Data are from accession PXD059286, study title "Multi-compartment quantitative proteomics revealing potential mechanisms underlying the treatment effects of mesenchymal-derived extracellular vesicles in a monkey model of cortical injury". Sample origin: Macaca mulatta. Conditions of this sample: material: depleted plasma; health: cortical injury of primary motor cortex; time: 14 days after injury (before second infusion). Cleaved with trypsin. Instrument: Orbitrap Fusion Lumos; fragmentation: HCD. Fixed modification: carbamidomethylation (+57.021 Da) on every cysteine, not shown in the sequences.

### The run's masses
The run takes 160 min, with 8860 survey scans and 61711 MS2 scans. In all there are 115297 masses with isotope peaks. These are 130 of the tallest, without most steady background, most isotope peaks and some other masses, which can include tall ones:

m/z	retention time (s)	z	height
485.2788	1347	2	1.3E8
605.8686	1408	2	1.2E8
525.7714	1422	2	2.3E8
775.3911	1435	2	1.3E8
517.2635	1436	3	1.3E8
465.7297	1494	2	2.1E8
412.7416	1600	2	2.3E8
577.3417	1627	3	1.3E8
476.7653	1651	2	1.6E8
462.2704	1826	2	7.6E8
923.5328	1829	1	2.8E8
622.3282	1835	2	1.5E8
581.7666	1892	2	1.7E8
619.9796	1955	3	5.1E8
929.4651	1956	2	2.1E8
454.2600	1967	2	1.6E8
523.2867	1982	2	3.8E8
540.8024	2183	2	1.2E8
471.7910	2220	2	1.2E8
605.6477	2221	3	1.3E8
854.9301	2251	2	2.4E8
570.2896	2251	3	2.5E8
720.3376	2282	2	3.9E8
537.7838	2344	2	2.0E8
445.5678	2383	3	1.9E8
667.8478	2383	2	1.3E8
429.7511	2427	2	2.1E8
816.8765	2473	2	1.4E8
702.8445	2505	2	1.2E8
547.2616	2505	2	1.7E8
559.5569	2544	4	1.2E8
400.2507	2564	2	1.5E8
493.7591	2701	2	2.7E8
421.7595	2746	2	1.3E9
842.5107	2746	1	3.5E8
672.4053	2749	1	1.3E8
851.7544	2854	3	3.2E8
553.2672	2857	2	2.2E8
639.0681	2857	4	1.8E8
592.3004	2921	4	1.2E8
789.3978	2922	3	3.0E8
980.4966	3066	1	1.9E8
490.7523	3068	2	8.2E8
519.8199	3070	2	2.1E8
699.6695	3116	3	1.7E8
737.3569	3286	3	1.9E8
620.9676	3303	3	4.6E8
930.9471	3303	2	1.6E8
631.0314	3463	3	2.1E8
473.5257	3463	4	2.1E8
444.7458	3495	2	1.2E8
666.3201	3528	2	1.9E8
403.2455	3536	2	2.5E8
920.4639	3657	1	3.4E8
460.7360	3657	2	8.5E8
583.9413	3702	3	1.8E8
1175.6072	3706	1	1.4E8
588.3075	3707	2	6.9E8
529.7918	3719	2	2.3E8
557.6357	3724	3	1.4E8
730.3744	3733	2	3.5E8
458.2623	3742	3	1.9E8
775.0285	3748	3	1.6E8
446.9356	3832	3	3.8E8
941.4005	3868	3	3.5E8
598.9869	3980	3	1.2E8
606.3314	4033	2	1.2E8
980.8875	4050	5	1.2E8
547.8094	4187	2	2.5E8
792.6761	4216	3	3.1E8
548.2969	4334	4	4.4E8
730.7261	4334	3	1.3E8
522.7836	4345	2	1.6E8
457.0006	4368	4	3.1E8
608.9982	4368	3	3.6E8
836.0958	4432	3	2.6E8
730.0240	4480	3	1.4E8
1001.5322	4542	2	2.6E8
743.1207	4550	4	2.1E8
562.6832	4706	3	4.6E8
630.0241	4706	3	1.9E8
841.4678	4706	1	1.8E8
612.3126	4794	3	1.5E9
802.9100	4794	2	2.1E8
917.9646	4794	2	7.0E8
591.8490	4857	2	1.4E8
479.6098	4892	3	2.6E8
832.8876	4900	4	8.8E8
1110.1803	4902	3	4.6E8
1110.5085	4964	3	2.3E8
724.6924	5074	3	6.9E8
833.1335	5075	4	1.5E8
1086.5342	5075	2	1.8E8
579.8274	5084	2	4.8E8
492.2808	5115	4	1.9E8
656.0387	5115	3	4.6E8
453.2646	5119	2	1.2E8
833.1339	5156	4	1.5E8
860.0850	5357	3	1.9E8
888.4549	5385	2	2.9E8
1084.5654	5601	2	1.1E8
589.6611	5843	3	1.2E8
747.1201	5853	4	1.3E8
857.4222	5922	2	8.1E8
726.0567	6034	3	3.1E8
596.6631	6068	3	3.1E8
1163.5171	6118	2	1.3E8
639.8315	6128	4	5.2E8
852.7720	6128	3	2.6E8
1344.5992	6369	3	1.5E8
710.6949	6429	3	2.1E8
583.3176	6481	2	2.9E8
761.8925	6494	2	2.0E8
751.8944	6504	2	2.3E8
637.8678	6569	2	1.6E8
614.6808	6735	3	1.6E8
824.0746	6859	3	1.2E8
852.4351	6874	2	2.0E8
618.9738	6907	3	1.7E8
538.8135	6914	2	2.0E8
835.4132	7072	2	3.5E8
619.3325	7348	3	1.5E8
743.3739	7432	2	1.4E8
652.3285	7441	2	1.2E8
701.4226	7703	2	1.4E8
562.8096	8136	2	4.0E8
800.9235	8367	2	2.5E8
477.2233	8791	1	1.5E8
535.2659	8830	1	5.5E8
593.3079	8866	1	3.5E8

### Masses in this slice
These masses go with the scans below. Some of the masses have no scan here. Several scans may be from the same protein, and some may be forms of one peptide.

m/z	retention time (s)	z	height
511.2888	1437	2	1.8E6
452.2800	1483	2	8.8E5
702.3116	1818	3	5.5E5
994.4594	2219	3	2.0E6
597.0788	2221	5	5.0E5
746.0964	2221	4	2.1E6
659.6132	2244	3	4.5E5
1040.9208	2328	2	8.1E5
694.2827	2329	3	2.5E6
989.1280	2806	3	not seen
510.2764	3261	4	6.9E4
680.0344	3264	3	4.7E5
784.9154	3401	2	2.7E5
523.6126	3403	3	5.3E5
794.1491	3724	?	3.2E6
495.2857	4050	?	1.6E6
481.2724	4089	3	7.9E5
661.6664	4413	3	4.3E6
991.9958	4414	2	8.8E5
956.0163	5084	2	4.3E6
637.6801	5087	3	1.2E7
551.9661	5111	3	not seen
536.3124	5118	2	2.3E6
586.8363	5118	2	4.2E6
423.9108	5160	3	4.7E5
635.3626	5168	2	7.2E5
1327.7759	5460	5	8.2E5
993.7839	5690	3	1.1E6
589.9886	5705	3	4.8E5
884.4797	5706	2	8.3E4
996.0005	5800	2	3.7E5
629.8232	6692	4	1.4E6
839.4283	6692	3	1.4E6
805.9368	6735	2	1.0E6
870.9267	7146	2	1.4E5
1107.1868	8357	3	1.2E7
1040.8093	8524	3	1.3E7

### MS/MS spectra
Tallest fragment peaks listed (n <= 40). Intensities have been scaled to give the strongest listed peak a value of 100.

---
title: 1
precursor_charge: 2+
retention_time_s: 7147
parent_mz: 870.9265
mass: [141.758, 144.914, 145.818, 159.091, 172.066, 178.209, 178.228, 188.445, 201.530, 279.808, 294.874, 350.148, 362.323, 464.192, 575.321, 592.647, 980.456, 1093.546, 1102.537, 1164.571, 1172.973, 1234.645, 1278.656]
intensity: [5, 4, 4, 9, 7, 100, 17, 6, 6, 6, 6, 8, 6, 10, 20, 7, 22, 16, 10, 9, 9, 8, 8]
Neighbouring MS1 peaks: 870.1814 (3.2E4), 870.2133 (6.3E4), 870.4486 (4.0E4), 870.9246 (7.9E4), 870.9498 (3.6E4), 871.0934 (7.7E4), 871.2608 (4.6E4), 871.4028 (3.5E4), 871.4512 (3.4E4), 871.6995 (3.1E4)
Marked peaks:
  575.321 y4
  980.456 y8
  1093.546 y9
  1164.571 y10
  350.148 b2
  464.192 b3
  159.091 imm. W
Assignment: WYNLAIGSTCPW(diox)LK
Confidence: possible
Source protein: Protein AMBP (EGK_07399, G7NG46), if the peptide is right

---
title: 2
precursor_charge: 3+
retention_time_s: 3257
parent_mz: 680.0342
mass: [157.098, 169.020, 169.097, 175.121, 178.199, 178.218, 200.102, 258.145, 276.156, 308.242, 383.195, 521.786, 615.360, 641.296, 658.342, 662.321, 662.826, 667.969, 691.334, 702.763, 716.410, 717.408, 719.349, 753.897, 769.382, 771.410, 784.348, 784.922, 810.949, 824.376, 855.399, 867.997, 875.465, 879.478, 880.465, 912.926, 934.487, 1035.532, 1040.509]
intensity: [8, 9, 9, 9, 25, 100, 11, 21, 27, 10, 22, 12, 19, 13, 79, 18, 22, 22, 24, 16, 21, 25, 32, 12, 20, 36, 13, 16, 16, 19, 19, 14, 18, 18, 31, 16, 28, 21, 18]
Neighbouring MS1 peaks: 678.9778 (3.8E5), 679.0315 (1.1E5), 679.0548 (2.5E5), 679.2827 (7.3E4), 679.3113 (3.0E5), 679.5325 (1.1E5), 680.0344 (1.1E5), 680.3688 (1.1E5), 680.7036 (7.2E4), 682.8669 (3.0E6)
Marked peaks:
  276.156 y2
  658.342 y6
  934.487 y8
  1035.532 y9
  784.922 y13++
  875.465 b8
  258.145 y2-H2O
  383.195 int(PAVD)
Assignment: AAAQKLYEKTYLPAVDEK
Confidence: probable
Source protein: Apolipoprotein C-II (APOC2, A0A5F8ALU5)

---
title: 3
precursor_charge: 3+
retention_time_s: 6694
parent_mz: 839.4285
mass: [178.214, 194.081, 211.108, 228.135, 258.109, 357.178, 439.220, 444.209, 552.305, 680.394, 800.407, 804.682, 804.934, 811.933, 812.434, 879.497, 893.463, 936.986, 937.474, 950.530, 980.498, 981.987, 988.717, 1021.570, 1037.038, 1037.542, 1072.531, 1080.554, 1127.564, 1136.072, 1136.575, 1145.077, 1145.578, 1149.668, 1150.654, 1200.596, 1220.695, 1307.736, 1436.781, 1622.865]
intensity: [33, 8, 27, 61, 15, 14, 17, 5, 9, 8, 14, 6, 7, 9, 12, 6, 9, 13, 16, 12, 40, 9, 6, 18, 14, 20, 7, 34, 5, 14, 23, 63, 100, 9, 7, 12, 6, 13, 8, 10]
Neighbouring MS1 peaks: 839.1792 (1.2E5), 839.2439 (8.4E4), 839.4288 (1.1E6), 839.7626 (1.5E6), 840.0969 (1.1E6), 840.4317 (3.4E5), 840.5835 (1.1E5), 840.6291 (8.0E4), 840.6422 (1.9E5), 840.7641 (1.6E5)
Marked peaks:
  439.220 y3
  552.305 y4
  680.394 y5
  879.497 y7
  950.530 y8
  1021.570 y9
  1149.668 y10
  1220.695 y11
  1307.736 y12
  1436.781 y13
  1622.865 y14
  811.933 y14++
  893.463 y15++
  936.986 y16++
  980.498 y17++
  1037.038 y18++
  1080.554 y19++
  1145.077 y20++
  228.135 b2
  357.178 b3
  444.209 b4
  1136.072 y20-H2O++
  1136.575 y20-NH3++
  1200.596 y21-NH3++
  211.108 b2-NH3
  258.109 int(QE)
  812.434 y14++ M+1
  1037.542 y18++ M+1
  1145.578 y20++ M+1
Assignment: VQESLSSYWESAKAAAQKLYEK
Confidence: confident
Source protein: Apolipoprotein C-II (APOC2, A0A5F8ALU5)

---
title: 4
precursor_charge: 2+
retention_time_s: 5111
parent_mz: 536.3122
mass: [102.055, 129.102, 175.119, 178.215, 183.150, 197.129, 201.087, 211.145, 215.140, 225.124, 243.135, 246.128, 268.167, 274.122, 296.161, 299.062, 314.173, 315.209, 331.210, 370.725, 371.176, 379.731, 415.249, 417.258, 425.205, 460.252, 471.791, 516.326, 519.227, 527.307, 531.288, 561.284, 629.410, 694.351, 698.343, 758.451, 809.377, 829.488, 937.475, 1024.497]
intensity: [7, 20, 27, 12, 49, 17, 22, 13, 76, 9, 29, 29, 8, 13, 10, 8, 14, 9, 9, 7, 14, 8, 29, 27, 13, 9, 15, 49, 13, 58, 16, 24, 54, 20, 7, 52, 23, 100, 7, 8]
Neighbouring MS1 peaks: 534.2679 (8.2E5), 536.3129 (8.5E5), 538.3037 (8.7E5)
Marked peaks:
  175.119 y1
  417.258 y3
  516.326 y4
  629.410 y5
  315.209 y5++
  758.451 y6
  379.731 y6++
  829.488 y7
  415.249 y7++
  471.791 y8++
  243.135 b2
  314.173 b3
  370.725 y6-H2O++
  225.124 b2-H2O
  296.161 b3-H2O
  425.205 b4-H2O
  102.055 a1
  215.140 a2
  527.307 precursor-H2O++
  201.087 int(AE)
Assignment: ELAELVNKR
Confidence: confident
Source protein: Vitamin D-binding protein (GC, G7MT44)

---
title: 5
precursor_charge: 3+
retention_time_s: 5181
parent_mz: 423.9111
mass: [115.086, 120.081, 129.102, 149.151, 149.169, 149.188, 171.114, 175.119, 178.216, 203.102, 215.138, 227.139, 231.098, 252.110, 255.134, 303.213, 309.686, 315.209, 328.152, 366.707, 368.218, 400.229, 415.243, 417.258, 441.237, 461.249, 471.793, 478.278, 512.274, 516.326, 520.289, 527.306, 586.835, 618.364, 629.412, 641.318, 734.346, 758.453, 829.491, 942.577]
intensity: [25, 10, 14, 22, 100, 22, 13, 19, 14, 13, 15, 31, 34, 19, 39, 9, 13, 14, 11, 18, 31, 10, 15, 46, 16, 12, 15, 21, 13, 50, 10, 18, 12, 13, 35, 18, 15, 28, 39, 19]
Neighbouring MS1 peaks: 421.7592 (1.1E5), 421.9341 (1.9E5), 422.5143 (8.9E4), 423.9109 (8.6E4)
Relative to scan 4, the neutral mass is about 198.10 Da heavier. The peaks in common include scan 4's y1, y3, y4, y5, y5++, y6, y7 and y8++. Shifted by that mass: scan 4's b2 to 441.237 (b4 here), b3 to 512.274 (b5 here).
Marked peaks:
  175.119 y1
  303.213 y2
  417.258 y3
  516.326 y4
  629.412 y5
  315.209 y5++
  758.453 y6
  829.491 y7
  942.577 y8
  471.793 y8++
  586.835 y10++
  328.152 b3
  441.237 b4
  512.274 b5
  641.318 b6
  400.229 y3-NH3
  527.306 y9-H2O++
  171.114 a2
  203.102 int(TE-CO)
  231.098 int(TE)
Assignment: PTELAELVNKR
Confidence: confident
Source protein: Vitamin D-binding protein (GC, G7MT44)

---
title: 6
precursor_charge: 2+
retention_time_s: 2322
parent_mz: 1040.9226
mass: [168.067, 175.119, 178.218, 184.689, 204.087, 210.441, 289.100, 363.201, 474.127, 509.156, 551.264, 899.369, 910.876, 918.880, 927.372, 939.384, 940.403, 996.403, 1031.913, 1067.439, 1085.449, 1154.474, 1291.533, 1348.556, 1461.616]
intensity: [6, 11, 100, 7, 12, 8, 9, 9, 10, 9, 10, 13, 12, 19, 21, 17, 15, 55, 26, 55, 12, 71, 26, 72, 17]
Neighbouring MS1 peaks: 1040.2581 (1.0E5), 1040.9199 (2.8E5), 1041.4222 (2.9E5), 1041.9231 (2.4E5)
Marked peaks:
  175.119 y1
  363.201 y3
  551.264 y5
  939.384 y8
  996.403 y9
  1067.439 y10
  1154.474 y11
  1291.533 y12
  1348.556 y13
  1461.616 y14
  918.880 y17++
  927.372 b8
  1085.449 b10
  474.127 b4-H2O
  899.369 a8
  1031.913 precursor-H2O++
Assignment: EDSCQLGHSAGPCMGMTSR
Confidence: confident
Source protein: Protein AMBP (EGK_07399, G7NG46)

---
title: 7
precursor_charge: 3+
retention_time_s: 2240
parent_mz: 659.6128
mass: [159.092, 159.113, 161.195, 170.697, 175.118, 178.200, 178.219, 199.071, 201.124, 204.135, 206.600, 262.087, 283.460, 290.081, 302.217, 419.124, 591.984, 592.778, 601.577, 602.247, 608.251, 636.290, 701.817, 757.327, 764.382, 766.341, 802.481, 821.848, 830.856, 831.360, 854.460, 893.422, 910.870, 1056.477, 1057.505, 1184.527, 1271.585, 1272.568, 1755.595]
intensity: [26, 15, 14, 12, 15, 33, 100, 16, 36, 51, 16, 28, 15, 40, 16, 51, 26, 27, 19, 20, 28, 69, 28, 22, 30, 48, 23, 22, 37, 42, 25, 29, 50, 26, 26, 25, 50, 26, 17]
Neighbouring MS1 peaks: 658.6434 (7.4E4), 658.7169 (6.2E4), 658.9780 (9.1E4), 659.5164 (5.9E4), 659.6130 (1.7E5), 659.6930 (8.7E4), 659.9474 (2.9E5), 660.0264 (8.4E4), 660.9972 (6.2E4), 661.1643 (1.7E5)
Marked peaks:
  204.135 y2
  636.290 y6
  764.382 y7
  893.422 y8
  1056.477 y9
  1184.527 y11
  592.778 y11++
  1271.585 y12
  701.817 y13++
  766.341 y14++
  830.856 y15++
  910.870 y16++
  757.327 y14-H2O++
  821.848 y15-H2O++
  262.087 int(CE-CO)
  290.081 int(CE)
  419.124 int(CEE)
  831.360 y15++ M+1
Assignment: GVCEEMSGAYEKTDTDGK
Confidence: confident
Source protein: Protein AMBP (EGK_07399, G7NG46)

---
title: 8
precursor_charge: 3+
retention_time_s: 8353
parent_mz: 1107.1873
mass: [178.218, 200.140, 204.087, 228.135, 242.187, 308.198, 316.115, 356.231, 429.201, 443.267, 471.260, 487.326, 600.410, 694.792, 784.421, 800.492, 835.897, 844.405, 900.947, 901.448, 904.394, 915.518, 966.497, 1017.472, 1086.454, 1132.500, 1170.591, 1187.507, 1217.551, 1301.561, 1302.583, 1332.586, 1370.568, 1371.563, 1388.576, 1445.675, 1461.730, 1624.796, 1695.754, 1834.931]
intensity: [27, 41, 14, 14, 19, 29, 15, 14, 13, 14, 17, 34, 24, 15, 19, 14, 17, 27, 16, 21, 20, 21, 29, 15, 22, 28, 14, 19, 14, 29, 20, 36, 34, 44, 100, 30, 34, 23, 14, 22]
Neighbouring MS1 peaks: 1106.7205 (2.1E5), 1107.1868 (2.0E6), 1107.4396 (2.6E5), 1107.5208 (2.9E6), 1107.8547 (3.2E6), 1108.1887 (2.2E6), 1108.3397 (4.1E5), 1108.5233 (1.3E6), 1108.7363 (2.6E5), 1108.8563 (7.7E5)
Marked peaks:
  487.326 y4
  600.410 y5
  800.492 y7
  915.518 y8
  1461.730 y13
  1624.796 y14
  1834.931 y16
  966.497 y17++
  200.140 b2
  1086.454 b9
  1187.507 b10
  1388.576 b12
  694.792 b12++
  1695.754 b15
  1370.568 b12-H2O
  228.135 int(NI)
  242.187 int(LK)
  308.198 int(PPL)
  316.115 int(DAE)
  356.231 int(LKN)
  429.201 int(EIDA)
  471.260 int(PPLY)
  1371.563 b12-H2O M+1
Assignment: AKFASNCCFTNSPPLYCGSEIDAELKNIL
Confidence: probable
Source protein: Vitamin D-binding protein (GC, G7MT44)

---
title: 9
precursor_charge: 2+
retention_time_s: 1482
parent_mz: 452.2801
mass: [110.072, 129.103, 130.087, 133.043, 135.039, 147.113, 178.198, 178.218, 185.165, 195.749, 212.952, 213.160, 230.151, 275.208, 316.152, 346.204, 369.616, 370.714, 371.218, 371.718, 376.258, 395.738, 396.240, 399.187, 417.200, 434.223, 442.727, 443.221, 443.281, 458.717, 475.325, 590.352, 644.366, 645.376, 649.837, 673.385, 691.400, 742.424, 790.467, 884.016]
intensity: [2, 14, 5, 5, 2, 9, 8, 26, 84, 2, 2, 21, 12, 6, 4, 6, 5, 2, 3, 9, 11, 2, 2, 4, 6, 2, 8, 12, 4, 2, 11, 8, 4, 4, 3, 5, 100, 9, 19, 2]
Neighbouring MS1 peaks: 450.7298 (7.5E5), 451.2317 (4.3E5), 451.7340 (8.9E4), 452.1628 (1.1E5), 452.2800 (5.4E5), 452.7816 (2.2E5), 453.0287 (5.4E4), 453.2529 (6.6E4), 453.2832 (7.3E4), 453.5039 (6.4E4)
Marked peaks:
  147.113 y1
  275.208 y2
  376.258 y3
  475.325 y4
  590.352 y5
  691.400 y6
  346.204 y6++
  790.467 y7
  395.738 y7++
  213.160 b2
  129.103 y1-H2O
  130.087 y1-NH3
  673.385 y6-H2O
  370.714 b7-NH3++
  185.165 a2
  230.151 int(TK)
  316.152 int(VTD)
  417.200 int(TDVT)
Assignment: LVTDVTKK
Confidence: confident
Source protein: Protein AMBP (EGK_07399, G7NG46)

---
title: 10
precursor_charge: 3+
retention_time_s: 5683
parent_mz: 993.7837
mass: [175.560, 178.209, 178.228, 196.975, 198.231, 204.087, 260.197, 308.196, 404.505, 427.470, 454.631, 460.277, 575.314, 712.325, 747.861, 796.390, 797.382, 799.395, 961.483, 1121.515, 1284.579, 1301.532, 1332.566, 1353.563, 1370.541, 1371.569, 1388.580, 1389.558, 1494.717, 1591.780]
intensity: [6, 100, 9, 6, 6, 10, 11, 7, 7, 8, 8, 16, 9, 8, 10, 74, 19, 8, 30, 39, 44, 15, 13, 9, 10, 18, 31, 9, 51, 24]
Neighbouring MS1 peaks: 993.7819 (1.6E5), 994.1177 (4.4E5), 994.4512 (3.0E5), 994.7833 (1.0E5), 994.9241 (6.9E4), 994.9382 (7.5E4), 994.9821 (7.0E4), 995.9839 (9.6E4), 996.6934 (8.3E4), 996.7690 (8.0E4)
Against scan 8, the neutral mass is about 340.21 Da lighter. Recurring here: scan 8's b12. Shifted by that mass: that scan's y5 to 260.197 (y2 here), y7 to 460.277 (y4 here), y13 to 1121.515 (y10 here), y14 to 1284.579 (y11 here), y16 to 1494.717 (y13 here).
Marked peaks:
  260.197 y2
  460.277 y4
  961.483 y9
  1121.515 y10
  1284.579 y11
  1494.717 y13
  747.861 y13++
  1591.780 y14
  796.390 y14++
  1301.532 b11
  1388.580 b12
  308.196 int(PPL)
Assignment: AKFASNCCFTNSPPLYCGSEIDAELK
Confidence: probable
Source protein: Vitamin D-binding protein (GC, G7MT44)

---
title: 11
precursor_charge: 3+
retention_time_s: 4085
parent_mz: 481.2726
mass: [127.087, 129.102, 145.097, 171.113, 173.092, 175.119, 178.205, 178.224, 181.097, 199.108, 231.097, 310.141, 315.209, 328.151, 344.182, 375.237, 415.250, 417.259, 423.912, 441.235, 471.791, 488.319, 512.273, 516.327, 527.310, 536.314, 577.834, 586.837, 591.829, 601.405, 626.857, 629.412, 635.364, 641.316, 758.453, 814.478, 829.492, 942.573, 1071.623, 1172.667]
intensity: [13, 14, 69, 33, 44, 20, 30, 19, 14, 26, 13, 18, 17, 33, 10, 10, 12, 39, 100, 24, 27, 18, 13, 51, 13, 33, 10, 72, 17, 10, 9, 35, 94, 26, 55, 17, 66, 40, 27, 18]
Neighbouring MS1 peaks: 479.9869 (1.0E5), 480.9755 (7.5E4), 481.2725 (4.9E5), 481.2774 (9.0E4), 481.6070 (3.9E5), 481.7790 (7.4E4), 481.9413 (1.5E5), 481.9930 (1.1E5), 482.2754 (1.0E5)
Compared with scan 5, the neutral mass is about 172.08 Da heavier. Recurring here: that scan's y4, y5, y5++, y6, y7, y8, y8++ and y10++.
Marked peaks:
  175.119 y1
  417.259 y3
  516.327 y4
  629.412 y5
  315.209 y5++
  758.453 y6
  829.492 y7
  415.250 y7++
  942.573 y8
  471.791 y8++
  1071.623 y9
  536.314 y9++
  1172.667 y10
  586.837 y10++
  635.364 y11++
  423.912 y11+++
  173.092 b2
  527.310 y9-H2O++
  577.834 y10-H2O++
  145.097 a2
  171.113 int(TP-CO)
  181.097 int(TP-H2O)
  199.108 int(TP)
  231.097 int(TE)
  310.141 int(PTE-H2O)
  328.151 int(PTE)
  344.182 int(TEL)
  441.235 int(PTEL)
  512.273 int(PTELA)
  641.316 int(PTELAE)
Assignment: ATPTELAELVNKR
Confidence: confident
Source protein: Vitamin D-binding protein (GC, G7MT44)

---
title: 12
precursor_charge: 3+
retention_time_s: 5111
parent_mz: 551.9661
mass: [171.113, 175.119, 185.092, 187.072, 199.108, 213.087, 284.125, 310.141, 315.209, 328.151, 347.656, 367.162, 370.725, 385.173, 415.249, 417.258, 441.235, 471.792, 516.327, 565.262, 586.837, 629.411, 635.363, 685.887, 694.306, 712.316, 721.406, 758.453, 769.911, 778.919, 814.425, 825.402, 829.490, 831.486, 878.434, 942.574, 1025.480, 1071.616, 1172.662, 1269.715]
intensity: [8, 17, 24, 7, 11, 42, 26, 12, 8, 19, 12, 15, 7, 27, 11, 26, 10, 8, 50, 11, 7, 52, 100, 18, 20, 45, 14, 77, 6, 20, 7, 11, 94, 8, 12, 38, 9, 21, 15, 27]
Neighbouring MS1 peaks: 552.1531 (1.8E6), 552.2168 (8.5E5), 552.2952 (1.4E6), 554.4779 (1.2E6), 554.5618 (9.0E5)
Against scan 11, this peptide measures about 212.08 Da heavier. The peaks in common include that scan's y7, y7++, y8, y8++, y9, y10, y10++ and y11++. Moved by the same mass: that scan's b2 to 385.173 (b4 here).
Marked peaks:
  175.119 y1
  417.258 y3
  516.327 y4
  629.411 y5
  315.209 y5++
  758.453 y6
  829.490 y7
  415.249 y7++
  942.574 y8
  471.792 y8++
  1071.616 y9
  1172.662 y10
  586.837 y10++
  1269.715 y11
  635.363 y11++
  685.887 y12++
  721.406 y13++
  778.919 y14++
  213.087 b2
  284.125 b3
  385.173 b4
  712.316 b7
  825.402 b8
  1025.480 b10
  370.725 y6-H2O++
  769.911 y14-H2O++
  367.162 b4-H2O
  565.262 b6-H2O
  694.306 b7-H2O
  878.434 b9-H2O
  185.092 a2
  171.113 int(TP-CO)
  187.072 int(DA)
  199.108 int(TP)
  310.141 int(PTE-H2O)
  328.151 int(PTE)
  441.235 int(PTEL)
Assignment: PDATPTELAELVNKR
Confidence: confident
Source protein: Vitamin D-binding protein (GC, G7MT44)

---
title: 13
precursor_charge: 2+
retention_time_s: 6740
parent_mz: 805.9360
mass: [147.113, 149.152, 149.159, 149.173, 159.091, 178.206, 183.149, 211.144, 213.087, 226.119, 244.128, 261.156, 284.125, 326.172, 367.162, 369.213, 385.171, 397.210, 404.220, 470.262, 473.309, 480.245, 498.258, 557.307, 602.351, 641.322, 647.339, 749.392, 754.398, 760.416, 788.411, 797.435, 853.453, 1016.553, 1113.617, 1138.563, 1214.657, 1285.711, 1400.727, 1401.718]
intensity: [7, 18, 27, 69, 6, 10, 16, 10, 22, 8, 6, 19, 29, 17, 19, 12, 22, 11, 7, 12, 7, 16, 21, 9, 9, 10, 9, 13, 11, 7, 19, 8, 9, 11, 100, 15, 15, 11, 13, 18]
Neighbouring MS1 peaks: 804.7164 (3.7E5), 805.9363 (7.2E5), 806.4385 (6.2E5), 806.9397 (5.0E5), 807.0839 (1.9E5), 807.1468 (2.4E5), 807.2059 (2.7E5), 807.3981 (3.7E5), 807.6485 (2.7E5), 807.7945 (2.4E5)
Marked peaks:
  147.113 y1
  261.156 y2
  473.309 y4
  602.351 y5
  1016.553 y9
  1113.617 y10
  557.307 y10++
  1214.657 y11
  1285.711 y12
  1400.727 y13
  749.392 y14++
  211.144 b2
  326.172 b3
  397.210 b4
  498.258 b5
  1138.563 b11
  244.128 y2-NH3
  480.245 b5-H2O
  183.149 a2
  369.213 a4
  470.262 a5
  797.435 precursor-NH3++
  213.087 int(PD)
  284.125 int(PDA)
  385.171 int(PDAT)
Assignment: LPDATPTELAELVNK
Confidence: confident
Source protein: Vitamin D-binding protein (GC, G7MT44)

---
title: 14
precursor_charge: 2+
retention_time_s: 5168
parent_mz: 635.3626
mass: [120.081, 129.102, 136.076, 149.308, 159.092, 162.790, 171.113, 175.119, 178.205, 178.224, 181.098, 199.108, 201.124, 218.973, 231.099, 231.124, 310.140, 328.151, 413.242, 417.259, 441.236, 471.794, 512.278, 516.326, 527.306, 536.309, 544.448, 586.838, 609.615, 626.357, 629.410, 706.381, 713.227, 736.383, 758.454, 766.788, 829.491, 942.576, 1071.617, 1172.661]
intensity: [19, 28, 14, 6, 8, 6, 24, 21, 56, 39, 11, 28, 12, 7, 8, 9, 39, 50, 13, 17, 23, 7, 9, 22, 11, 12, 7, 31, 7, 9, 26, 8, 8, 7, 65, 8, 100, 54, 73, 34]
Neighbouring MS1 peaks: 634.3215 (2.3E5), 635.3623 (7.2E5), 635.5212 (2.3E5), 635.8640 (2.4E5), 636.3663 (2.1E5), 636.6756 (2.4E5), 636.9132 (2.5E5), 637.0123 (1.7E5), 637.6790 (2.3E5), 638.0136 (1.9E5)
The same neutral mass as scan 5, at another charge and at about the same time. The peaks in common include that scan's y3, y4, y5, y6, y7, y8, y8++ and y10++.
Marked peaks:
  175.119 y1
  417.259 y3
  516.326 y4
  629.410 y5
  758.454 y6
  829.491 y7
  942.576 y8
  471.794 y8++
  1071.617 y9
  536.309 y9++
  1172.661 y10
  586.838 y10++
  199.108 b2
  328.151 b3
  441.236 b4
  527.306 y9-H2O++
  181.098 b2-H2O
  310.140 b3-H2O
  736.383 b7-H2O
  171.113 a2
  413.242 a4
  626.357 precursor-H2O++
  231.099 int(TE)
Assignment: PTELAELVNKR
Confidence: confident
Source protein: Vitamin D-binding protein (GC, G7MT44)

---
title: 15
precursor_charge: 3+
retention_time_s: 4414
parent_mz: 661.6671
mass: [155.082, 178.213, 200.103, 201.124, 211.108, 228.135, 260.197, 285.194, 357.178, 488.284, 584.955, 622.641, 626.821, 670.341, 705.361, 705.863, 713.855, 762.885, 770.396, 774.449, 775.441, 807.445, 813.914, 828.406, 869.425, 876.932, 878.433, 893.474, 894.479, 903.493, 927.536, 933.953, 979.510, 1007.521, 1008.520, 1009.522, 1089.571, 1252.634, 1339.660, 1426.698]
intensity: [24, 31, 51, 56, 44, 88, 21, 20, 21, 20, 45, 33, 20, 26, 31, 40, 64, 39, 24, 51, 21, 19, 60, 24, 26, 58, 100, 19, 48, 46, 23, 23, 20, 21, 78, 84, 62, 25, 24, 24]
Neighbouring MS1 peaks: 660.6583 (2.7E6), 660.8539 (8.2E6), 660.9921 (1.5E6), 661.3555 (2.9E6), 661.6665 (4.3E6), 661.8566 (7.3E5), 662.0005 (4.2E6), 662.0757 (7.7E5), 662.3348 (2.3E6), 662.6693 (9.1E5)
Compared with scan 3, this peptide measures about 533.28 Da lighter. Shared peaks include that scan's b2 and b3. Shifted by that mass, divided by the ion's charge: that scan's y9 to 488.284 (y5 here), y12 to 774.449 (y8 here), y13 to 903.493 (y9 here), y14 to 1089.571 (y10 here), y15++ to 626.821 (y11++ here).
Marked peaks:
  488.284 y5
  774.449 y8
  903.493 y9
  1089.571 y10
  1252.634 y11
  626.821 y11++
  1339.660 y12
  670.341 y12++
  1426.698 y13
  713.855 y13++
  770.396 y14++
  813.914 y15++
  878.433 y16++
  228.135 b2
  357.178 b3
  869.425 y16-H2O++
  933.953 y17-NH3++
  211.108 b2-NH3
  200.103 int(AQ)
  201.124 int(SL)
Assignment: VQESLSSYWESAKAAAQK
Confidence: confident
Source protein: Apolipoprotein C-II (APOC2, A0A5F8ALU5)

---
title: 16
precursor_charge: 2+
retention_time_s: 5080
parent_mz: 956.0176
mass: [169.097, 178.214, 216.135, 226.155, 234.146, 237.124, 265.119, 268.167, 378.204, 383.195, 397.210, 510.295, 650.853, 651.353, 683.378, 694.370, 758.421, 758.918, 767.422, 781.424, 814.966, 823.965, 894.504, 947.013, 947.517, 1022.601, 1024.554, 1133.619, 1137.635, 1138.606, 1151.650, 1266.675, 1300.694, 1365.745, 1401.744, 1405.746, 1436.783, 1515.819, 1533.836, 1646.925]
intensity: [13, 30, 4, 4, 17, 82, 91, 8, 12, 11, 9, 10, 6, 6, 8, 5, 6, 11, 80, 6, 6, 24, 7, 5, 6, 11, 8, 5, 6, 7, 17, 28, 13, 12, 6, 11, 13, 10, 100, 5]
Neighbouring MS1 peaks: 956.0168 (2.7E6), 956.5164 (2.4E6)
Marked peaks:
  234.146 y2
  397.210 y3
  510.295 y4
  781.424 y6
  894.504 y7
  1022.601 y8
  1151.650 y9
  1266.675 y10
  1365.745 y11
  683.378 y11++
  1436.783 y12
  1533.836 y13
  767.422 y13++
  1646.925 y14
  823.965 y14++
  265.119 b2
  378.204 b3
  1401.744 b12
  216.135 y2-H2O
  1515.819 y13-H2O
  758.421 y13-H2O++
  814.966 y14-H2O++
  237.124 a2
  947.013 precursor-H2O++
  169.097 int(PA)
  268.167 int(PAV)
  383.195 int(PAVD)
  947.517 precursor-H2O++ M+1
Assignment: TYLPAVDEKLRDLYSK
Confidence: confident
Source protein: Apolipoprotein C-II (APOC2, A0A5F8ALU5)

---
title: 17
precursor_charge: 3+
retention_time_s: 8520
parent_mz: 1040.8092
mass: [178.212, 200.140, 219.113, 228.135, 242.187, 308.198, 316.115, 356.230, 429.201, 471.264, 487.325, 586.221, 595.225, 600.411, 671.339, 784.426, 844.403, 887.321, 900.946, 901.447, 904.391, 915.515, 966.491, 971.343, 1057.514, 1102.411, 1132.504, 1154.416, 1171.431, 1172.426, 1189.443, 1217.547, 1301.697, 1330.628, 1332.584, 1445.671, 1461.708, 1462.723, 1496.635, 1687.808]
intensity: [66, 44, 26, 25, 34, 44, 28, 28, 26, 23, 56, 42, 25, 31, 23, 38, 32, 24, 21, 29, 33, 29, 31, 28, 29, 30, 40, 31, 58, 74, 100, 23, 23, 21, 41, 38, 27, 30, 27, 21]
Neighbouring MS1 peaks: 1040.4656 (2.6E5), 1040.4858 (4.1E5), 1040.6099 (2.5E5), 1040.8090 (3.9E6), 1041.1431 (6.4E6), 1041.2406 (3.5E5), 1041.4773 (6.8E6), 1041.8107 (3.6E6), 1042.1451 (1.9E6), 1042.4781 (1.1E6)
Compared with scan 8, this peptide measures about 199.13 Da lighter. Shared peaks include that scan's y4, y5, y8 and y17++. Moved by the same mass: that scan's b9 to 887.321 (b7 here), b12 to 1189.443 (b10 here), b15 to 1496.635 (b13 here).
Marked peaks:
  487.325 y4
  600.411 y5
  915.515 y8
  1301.697 y12
  966.491 y17++
  219.113 b2
  887.321 b7
  1102.411 b9
  1189.443 b10
  1496.635 b13
  971.343 b8-NH3
  1171.431 b10-H2O
  1172.426 b10-NH3
  200.140 int(NI-CO)
  228.135 int(NI)
  242.187 int(LK)
  308.198 int(PPL)
  316.115 int(DAE)
  356.230 int(LKN)
  429.201 int(EIDA)
  471.264 int(PPLY)
Assignment: FASNCCFTNSPPLYCGSEIDAELKNIL
Confidence: probable
Source protein: Vitamin D-binding protein (GC, G7MT44)

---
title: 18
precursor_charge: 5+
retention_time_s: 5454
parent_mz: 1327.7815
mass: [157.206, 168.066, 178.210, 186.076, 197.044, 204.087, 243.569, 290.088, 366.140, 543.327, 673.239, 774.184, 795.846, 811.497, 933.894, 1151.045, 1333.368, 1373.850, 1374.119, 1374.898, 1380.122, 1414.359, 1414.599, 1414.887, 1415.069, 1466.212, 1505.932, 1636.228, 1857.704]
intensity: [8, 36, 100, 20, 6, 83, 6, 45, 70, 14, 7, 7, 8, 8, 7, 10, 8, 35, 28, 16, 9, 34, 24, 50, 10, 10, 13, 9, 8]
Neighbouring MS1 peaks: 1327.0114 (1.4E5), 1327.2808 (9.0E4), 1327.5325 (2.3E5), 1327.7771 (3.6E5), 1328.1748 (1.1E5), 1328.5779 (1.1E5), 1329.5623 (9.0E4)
Marked peaks: no assignments
Assignment: no peptide assigned

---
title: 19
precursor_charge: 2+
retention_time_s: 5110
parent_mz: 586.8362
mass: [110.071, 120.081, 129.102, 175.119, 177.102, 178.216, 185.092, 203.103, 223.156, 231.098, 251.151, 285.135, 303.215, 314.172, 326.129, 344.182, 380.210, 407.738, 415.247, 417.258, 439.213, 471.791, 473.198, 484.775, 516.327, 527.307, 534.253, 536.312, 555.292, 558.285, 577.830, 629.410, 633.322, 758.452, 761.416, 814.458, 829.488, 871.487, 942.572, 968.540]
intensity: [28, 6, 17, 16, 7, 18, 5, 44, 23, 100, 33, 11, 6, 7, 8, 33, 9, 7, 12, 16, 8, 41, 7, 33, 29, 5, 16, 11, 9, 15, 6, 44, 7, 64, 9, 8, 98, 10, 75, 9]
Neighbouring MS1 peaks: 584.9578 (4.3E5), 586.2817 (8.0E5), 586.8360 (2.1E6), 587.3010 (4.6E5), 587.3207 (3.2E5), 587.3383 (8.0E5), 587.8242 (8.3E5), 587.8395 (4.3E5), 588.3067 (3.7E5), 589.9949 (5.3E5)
Against scan 14, this peptide measures about 97.05 Da lighter. Shared peaks include that scan's y3, y4, y5, y6, y7, y8, y8++ and y9++. Moved by the same mass: scan 14's b3 to 231.098 (b2 here), b4 to 344.182 (b3 here).
Marked peaks:
  175.119 y1
  303.215 y2
  417.258 y3
  516.327 y4
  629.410 y5
  758.452 y6
  829.488 y7
  415.247 y7++
  942.572 y8
  471.791 y8++
  536.312 y9++
  231.098 b2
  344.182 b3
  527.307 y9-H2O++
  203.103 a2
  577.830 precursor-H2O++
  314.172 int(ELA)
Assignment: TELAELVNKR
Confidence: confident
Source protein: Vitamin D-binding protein (GC, G7MT44)

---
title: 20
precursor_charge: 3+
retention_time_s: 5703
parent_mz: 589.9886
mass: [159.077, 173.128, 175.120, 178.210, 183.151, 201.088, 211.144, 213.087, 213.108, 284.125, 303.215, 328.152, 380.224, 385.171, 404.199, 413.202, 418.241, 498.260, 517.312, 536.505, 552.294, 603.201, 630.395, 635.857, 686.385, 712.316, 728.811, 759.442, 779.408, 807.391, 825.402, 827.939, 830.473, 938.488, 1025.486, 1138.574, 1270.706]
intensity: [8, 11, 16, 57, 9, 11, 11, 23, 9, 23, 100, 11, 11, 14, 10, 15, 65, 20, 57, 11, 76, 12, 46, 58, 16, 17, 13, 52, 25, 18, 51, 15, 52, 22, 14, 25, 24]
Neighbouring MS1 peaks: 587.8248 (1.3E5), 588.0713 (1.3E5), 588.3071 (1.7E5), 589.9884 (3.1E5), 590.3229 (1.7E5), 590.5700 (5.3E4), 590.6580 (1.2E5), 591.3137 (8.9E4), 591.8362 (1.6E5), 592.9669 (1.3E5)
Relative to scan 13, the neutral mass is about 157.09 Da heavier. Shared peaks include scan 13's b2, b5 and b11. Shifted by that mass, divided by the ion's charge: scan 13's y2 to 418.241 (y3 here), y4 to 630.395 (y5 here), y5 to 759.442 (y6 here), y10 to 1270.706 (y11 here), y10++ to 635.857 (y11++ here).
Marked peaks:
  175.120 y1
  303.215 y2
  418.241 y3
  517.312 y4
  630.395 y5
  759.442 y6
  380.224 y6++
  830.473 y7
  1270.706 y11
  635.857 y11++
  686.385 y12++
  779.408 y14++
  827.939 y15++
  552.294 y15+++
  211.144 b2
  498.260 b5
  825.402 b8
  938.488 b9
  1138.574 b11
  807.391 b8-H2O
  183.151 a2
  201.088 int(AE)
  213.087 int(PD)
  284.125 int(PDA)
  328.152 int(PTE)
  385.171 int(PDAT)
Assignment: LPDATPTELAELVN(deam)KR
Confidence: probable
Source protein: Vitamin D-binding protein (GC, G7MT44)

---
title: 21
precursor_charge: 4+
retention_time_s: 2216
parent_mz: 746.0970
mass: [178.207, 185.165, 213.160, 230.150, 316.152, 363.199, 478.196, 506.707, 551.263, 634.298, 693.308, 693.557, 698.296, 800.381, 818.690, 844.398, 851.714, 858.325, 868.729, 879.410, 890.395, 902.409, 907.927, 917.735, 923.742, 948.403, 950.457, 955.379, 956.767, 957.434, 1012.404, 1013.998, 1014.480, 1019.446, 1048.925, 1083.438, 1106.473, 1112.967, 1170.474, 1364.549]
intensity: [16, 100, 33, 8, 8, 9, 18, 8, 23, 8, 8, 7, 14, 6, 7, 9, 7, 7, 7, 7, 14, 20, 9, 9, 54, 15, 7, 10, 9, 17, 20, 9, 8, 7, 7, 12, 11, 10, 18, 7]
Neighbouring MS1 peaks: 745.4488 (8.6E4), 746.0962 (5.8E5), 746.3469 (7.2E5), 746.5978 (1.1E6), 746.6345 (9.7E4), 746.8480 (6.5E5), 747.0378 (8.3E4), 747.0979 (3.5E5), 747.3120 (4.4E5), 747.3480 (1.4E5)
Marked peaks:
  363.199 y3
  551.263 y5
  698.296 y6
  858.325 y7
  955.379 y8
  478.196 y8++
  1012.404 y9
  506.707 y9++
  1083.438 y10
  1170.474 y11
  1364.549 y13
  1048.925 y19++
  1112.967 y20++
  818.690 y22+++
  851.714 y23+++
  923.742 y25+++
  956.767 y26+++
  213.160 b2
  1013.998 b19++
  634.298 y6-CH4SO
  948.403 y9-CH4SO
  1019.446 y10-CH4SO
  1106.473 y11-CH4SO
  185.165 a2
  230.150 int(TK)
  316.152 int(VTD)
Assignment: LVTDVTKKEDSCQLGHSAGPCM(ox)GMTSR
Confidence: probable
Other contenders: LVTDVTKKEDSCQLGHSAGPCMGM(ox)TSR (unlikely)
The fragments leave the site open.
Source protein: Protein AMBP (EGK_07399, G7NG46)

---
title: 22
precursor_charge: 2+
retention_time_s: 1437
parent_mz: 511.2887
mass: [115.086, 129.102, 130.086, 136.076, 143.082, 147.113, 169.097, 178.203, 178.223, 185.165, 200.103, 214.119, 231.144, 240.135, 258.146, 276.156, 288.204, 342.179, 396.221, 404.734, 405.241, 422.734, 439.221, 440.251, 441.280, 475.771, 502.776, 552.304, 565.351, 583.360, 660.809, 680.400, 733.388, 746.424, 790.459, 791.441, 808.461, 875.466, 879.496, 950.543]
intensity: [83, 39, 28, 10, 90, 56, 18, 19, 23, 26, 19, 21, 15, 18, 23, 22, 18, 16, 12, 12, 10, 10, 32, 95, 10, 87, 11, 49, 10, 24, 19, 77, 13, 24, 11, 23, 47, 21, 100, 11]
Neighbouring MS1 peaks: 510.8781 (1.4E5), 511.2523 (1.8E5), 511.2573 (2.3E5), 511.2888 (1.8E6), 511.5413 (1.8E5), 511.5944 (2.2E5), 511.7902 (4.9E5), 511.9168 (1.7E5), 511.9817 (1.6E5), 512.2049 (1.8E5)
Relative to scan 3, the neutral mass is about 1494.70 Da lighter. Shared peaks include scan 3's y3, y4, y5, y7 and y8.
Marked peaks:
  147.113 y1
  276.156 y2
  439.221 y3
  552.304 y4
  680.400 y5
  808.461 y6
  404.734 y6++
  879.496 y7
  440.251 y7++
  950.543 y8
  475.771 y8++
  143.082 b2
  214.119 b3
  342.179 b4
  583.360 b6
  746.424 b7
  875.466 b8
  129.102 y1-H2O
  130.086 y1-NH3
  258.146 y2-H2O
  791.441 y6-NH3
  396.221 y6-NH3++
  565.351 b6-H2O
  115.086 a2
  502.776 precursor-NH3++
  200.103 int(AQ)
  441.280 int(AQKL)
  136.076 imm. Y
Assignment: AAAQKLYEK
Confidence: confident
Source protein: Apolipoprotein C-II (APOC2, A0A5F8ALU5)

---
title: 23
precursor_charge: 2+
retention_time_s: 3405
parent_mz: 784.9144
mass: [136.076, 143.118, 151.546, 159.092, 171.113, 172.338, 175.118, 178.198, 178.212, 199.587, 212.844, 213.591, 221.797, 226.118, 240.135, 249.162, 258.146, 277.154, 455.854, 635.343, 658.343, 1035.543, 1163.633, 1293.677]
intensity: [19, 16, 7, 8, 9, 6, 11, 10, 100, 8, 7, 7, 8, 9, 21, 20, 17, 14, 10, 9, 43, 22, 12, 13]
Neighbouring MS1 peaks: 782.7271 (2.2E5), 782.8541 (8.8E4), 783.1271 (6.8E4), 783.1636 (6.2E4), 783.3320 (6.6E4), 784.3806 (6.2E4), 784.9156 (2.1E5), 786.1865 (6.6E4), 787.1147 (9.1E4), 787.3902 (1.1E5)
Marked peaks:
  658.343 y6
  1035.543 y9
  1163.633 y10
  277.154 b2
  635.343 b5
  1293.677 b11
  258.146 y2-H2O
  249.162 a2
  143.118 int(AV-CO)
  171.113 int(AV)
  136.076 imm. Y
Assignment: LYEKTYLPAVDEK
Confidence: confident
Source protein: Apolipoprotein C-II (APOC2, A0A5F8ALU5)

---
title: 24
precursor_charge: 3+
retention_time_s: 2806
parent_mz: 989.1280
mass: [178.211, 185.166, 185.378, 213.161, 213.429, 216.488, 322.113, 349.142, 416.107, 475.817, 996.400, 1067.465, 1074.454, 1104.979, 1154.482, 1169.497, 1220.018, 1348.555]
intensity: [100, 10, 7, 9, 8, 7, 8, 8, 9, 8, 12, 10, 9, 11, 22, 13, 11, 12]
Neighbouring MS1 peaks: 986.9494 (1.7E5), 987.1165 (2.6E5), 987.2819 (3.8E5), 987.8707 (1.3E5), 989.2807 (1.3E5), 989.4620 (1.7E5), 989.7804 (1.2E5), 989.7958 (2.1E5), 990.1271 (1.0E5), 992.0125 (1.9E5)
Against scan 21, this peptide measures about 16.00 Da lighter. Recurring here: scan 21's b2. Shifted by that mass, divided by the ion's charge: scan 21's y9 to 996.400, y10 to 1067.465, y11 to 1154.482, y13 to 1348.555, y20++ to 1104.979.
Marked peaks:
  996.400 y9
  1067.465 y10
  1154.482 y11
  1348.555 y13
  1104.979 y20++
  213.161 b2
  185.166 a2
Assignment: LVTDVTKKEDSCQLGHSAGPCMGMTSR
Confidence: possible
Source protein: Protein AMBP (EGK_07399, G7NG46), if the peptide is right

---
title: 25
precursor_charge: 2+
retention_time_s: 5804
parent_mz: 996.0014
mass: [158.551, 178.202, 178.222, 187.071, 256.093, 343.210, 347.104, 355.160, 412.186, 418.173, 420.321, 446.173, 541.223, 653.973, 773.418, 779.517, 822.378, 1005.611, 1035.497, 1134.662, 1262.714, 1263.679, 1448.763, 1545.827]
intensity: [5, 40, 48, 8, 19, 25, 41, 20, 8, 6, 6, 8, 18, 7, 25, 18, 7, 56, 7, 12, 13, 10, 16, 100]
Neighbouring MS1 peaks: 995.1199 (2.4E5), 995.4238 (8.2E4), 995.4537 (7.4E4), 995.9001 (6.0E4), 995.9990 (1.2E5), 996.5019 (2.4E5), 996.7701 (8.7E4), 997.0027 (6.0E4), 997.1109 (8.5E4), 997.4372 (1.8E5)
Marked peaks:
  343.210 y3
  779.517 y7
  1005.611 y9
  1134.662 y10
  1262.714 y11
  1448.763 y13
  1545.827 y14
  773.418 y14++
  187.071 b2
  347.104 b3
  446.173 b4
  355.160 int(QEP)
  412.186 int(PGEQ)
  541.223 int(PGEQE)
Assignment: GECVPGEQEPEPILIPRA
Confidence: confident
Source protein: Protein AMBP (EGK_07399, G7NG46)

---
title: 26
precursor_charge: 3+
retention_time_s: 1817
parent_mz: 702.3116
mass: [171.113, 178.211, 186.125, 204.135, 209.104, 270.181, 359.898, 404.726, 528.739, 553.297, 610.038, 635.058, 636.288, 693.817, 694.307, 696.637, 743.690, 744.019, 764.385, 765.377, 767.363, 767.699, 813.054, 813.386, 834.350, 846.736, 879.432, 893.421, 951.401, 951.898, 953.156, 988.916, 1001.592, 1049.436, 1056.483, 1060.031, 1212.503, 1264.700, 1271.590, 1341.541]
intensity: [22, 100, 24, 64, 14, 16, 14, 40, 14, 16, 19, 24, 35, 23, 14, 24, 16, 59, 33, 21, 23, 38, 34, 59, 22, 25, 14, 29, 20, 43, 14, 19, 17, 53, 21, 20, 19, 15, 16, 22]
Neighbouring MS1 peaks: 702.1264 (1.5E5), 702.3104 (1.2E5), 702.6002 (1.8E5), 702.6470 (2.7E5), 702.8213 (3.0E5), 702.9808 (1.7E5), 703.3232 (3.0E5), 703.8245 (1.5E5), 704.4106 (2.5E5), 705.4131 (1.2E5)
Against scan 7, this peptide measures about 128.10 Da heavier. The peaks in common include scan 7's y2, y6, y7, y8, y9 and y12.
Marked peaks:
  204.135 y2
  636.288 y6
  764.385 y7
  893.421 y8
  1056.483 y9
  528.739 y9++
  1271.590 y12
  988.916 y18++
  186.125 b2
  834.350 b7
  1049.436 b10
  1212.503 b11
  1341.541 b12
  951.401 b17++
  951.898 y17-NH3++
  696.637 precursor-NH3+++
Assignment: KGVCEEMSGAYEKTDTDGK
Confidence: probable
Source protein: Protein AMBP (EGK_07399, G7NG46)

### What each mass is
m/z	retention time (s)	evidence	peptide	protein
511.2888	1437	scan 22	AAAQKLYEK	APOC2
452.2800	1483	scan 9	LVTDVTKK	Protein AMBP (G7NG46)
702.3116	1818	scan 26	KGVCEEMSGAYEKTDTDGK	Protein AMBP (G7NG46)
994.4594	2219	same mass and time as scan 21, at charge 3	LVTDVTKKEDSCQLGHSAGPCM(ox)GMTSR (site uncertain)	Protein AMBP (G7NG46)
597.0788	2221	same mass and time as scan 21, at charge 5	LVTDVTKKEDSCQLGHSAGPCM(ox)GMTSR (site uncertain)	Protein AMBP (G7NG46)
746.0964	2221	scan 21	LVTDVTKKEDSCQLGHSAGPCM(ox)GMTSR (site uncertain)	Protein AMBP (G7NG46)
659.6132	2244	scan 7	GVCEEMSGAYEKTDTDGK	Protein AMBP (G7NG46)
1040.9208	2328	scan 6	EDSCQLGHSAGPCMGMTSR	Protein AMBP (G7NG46)
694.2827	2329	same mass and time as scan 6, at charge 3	EDSCQLGHSAGPCMGMTSR	Protein AMBP (G7NG46)
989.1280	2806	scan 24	LVTDVTKKEDSCQLGHSAGPCMGMTSR (uncertain)	Protein AMBP (G7NG46), if the peptide is right
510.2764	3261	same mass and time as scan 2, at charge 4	AAAQKLYEKTYLPAVDEK	APOC2
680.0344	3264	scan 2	AAAQKLYEKTYLPAVDEK	APOC2
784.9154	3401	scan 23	LYEKTYLPAVDEK	APOC2
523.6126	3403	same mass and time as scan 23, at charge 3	LYEKTYLPAVDEK	APOC2
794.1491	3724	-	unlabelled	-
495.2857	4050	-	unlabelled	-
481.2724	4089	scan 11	ATPTELAELVNKR	Vitamin D-binding protein (G7MT44)
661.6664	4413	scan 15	VQESLSSYWESAKAAAQK	APOC2
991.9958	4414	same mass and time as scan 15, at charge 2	VQESLSSYWESAKAAAQK	APOC2
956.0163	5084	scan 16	TYLPAVDEKLRDLYSK	APOC2
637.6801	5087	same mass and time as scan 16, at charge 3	TYLPAVDEKLRDLYSK	APOC2
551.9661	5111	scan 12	PDATPTELAELVNKR	Vitamin D-binding protein (G7MT44)
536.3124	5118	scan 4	ELAELVNKR	Vitamin D-binding protein (G7MT44)
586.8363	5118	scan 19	TELAELVNKR	Vitamin D-binding protein (G7MT44)
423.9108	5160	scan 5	PTELAELVNKR	Vitamin D-binding protein (G7MT44)
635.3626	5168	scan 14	PTELAELVNKR	Vitamin D-binding protein (G7MT44)
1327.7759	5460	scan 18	unlabelled	-
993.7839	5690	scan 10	AKFASNCCFTNSPPLYCGSEIDAELK	Vitamin D-binding protein (G7MT44)
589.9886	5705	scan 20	LPDATPTELAELVN(deam)KR	Vitamin D-binding protein (G7MT44)
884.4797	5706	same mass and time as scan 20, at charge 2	LPDATPTELAELVN(deam)KR	Vitamin D-binding protein (G7MT44)
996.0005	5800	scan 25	GECVPGEQEPEPILIPRA	Protein AMBP (G7NG46)
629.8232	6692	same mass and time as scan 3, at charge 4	VQESLSSYWESAKAAAQKLYEK	APOC2
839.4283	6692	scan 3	VQESLSSYWESAKAAAQKLYEK	APOC2
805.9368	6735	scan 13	LPDATPTELAELVNK	Vitamin D-binding protein (G7MT44)
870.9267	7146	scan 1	WYNLAIGSTCPW(diox)LK (only a guess)	Protein AMBP (G7NG46), if the peptide is right
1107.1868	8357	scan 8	AKFASNCCFTNSPPLYCGSEIDAELKNIL	Vitamin D-binding protein (G7MT44)
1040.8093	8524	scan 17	FASNCCFTNSPPLYCGSEIDAELKNIL	Vitamin D-binding protein (G7MT44)

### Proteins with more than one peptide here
- Scans 2, 3, 15, 16, 22 and 23: 6 peptides of Apolipoprotein C-II (APOC2, A0A5F8ALU5). These scans cover residues 123-160 of its 184 residues.
- Scans 4, 5, 8, 10, 11, 12, 13, 14, 17, 19 and 20: 10 peptides of Vitamin D-binding protein (GC, G7MT44). These scans cover residues 446-490 of its 490 residues.
- Scans 6, 7, 9, 21, 25 and 26: 6 peptides of Protein AMBP (EGK_07399, G7NG46). These scans cover residues 88-106, 186-203 and 220-246 of its 352 residues. Scans 1 and 24 may belong here too.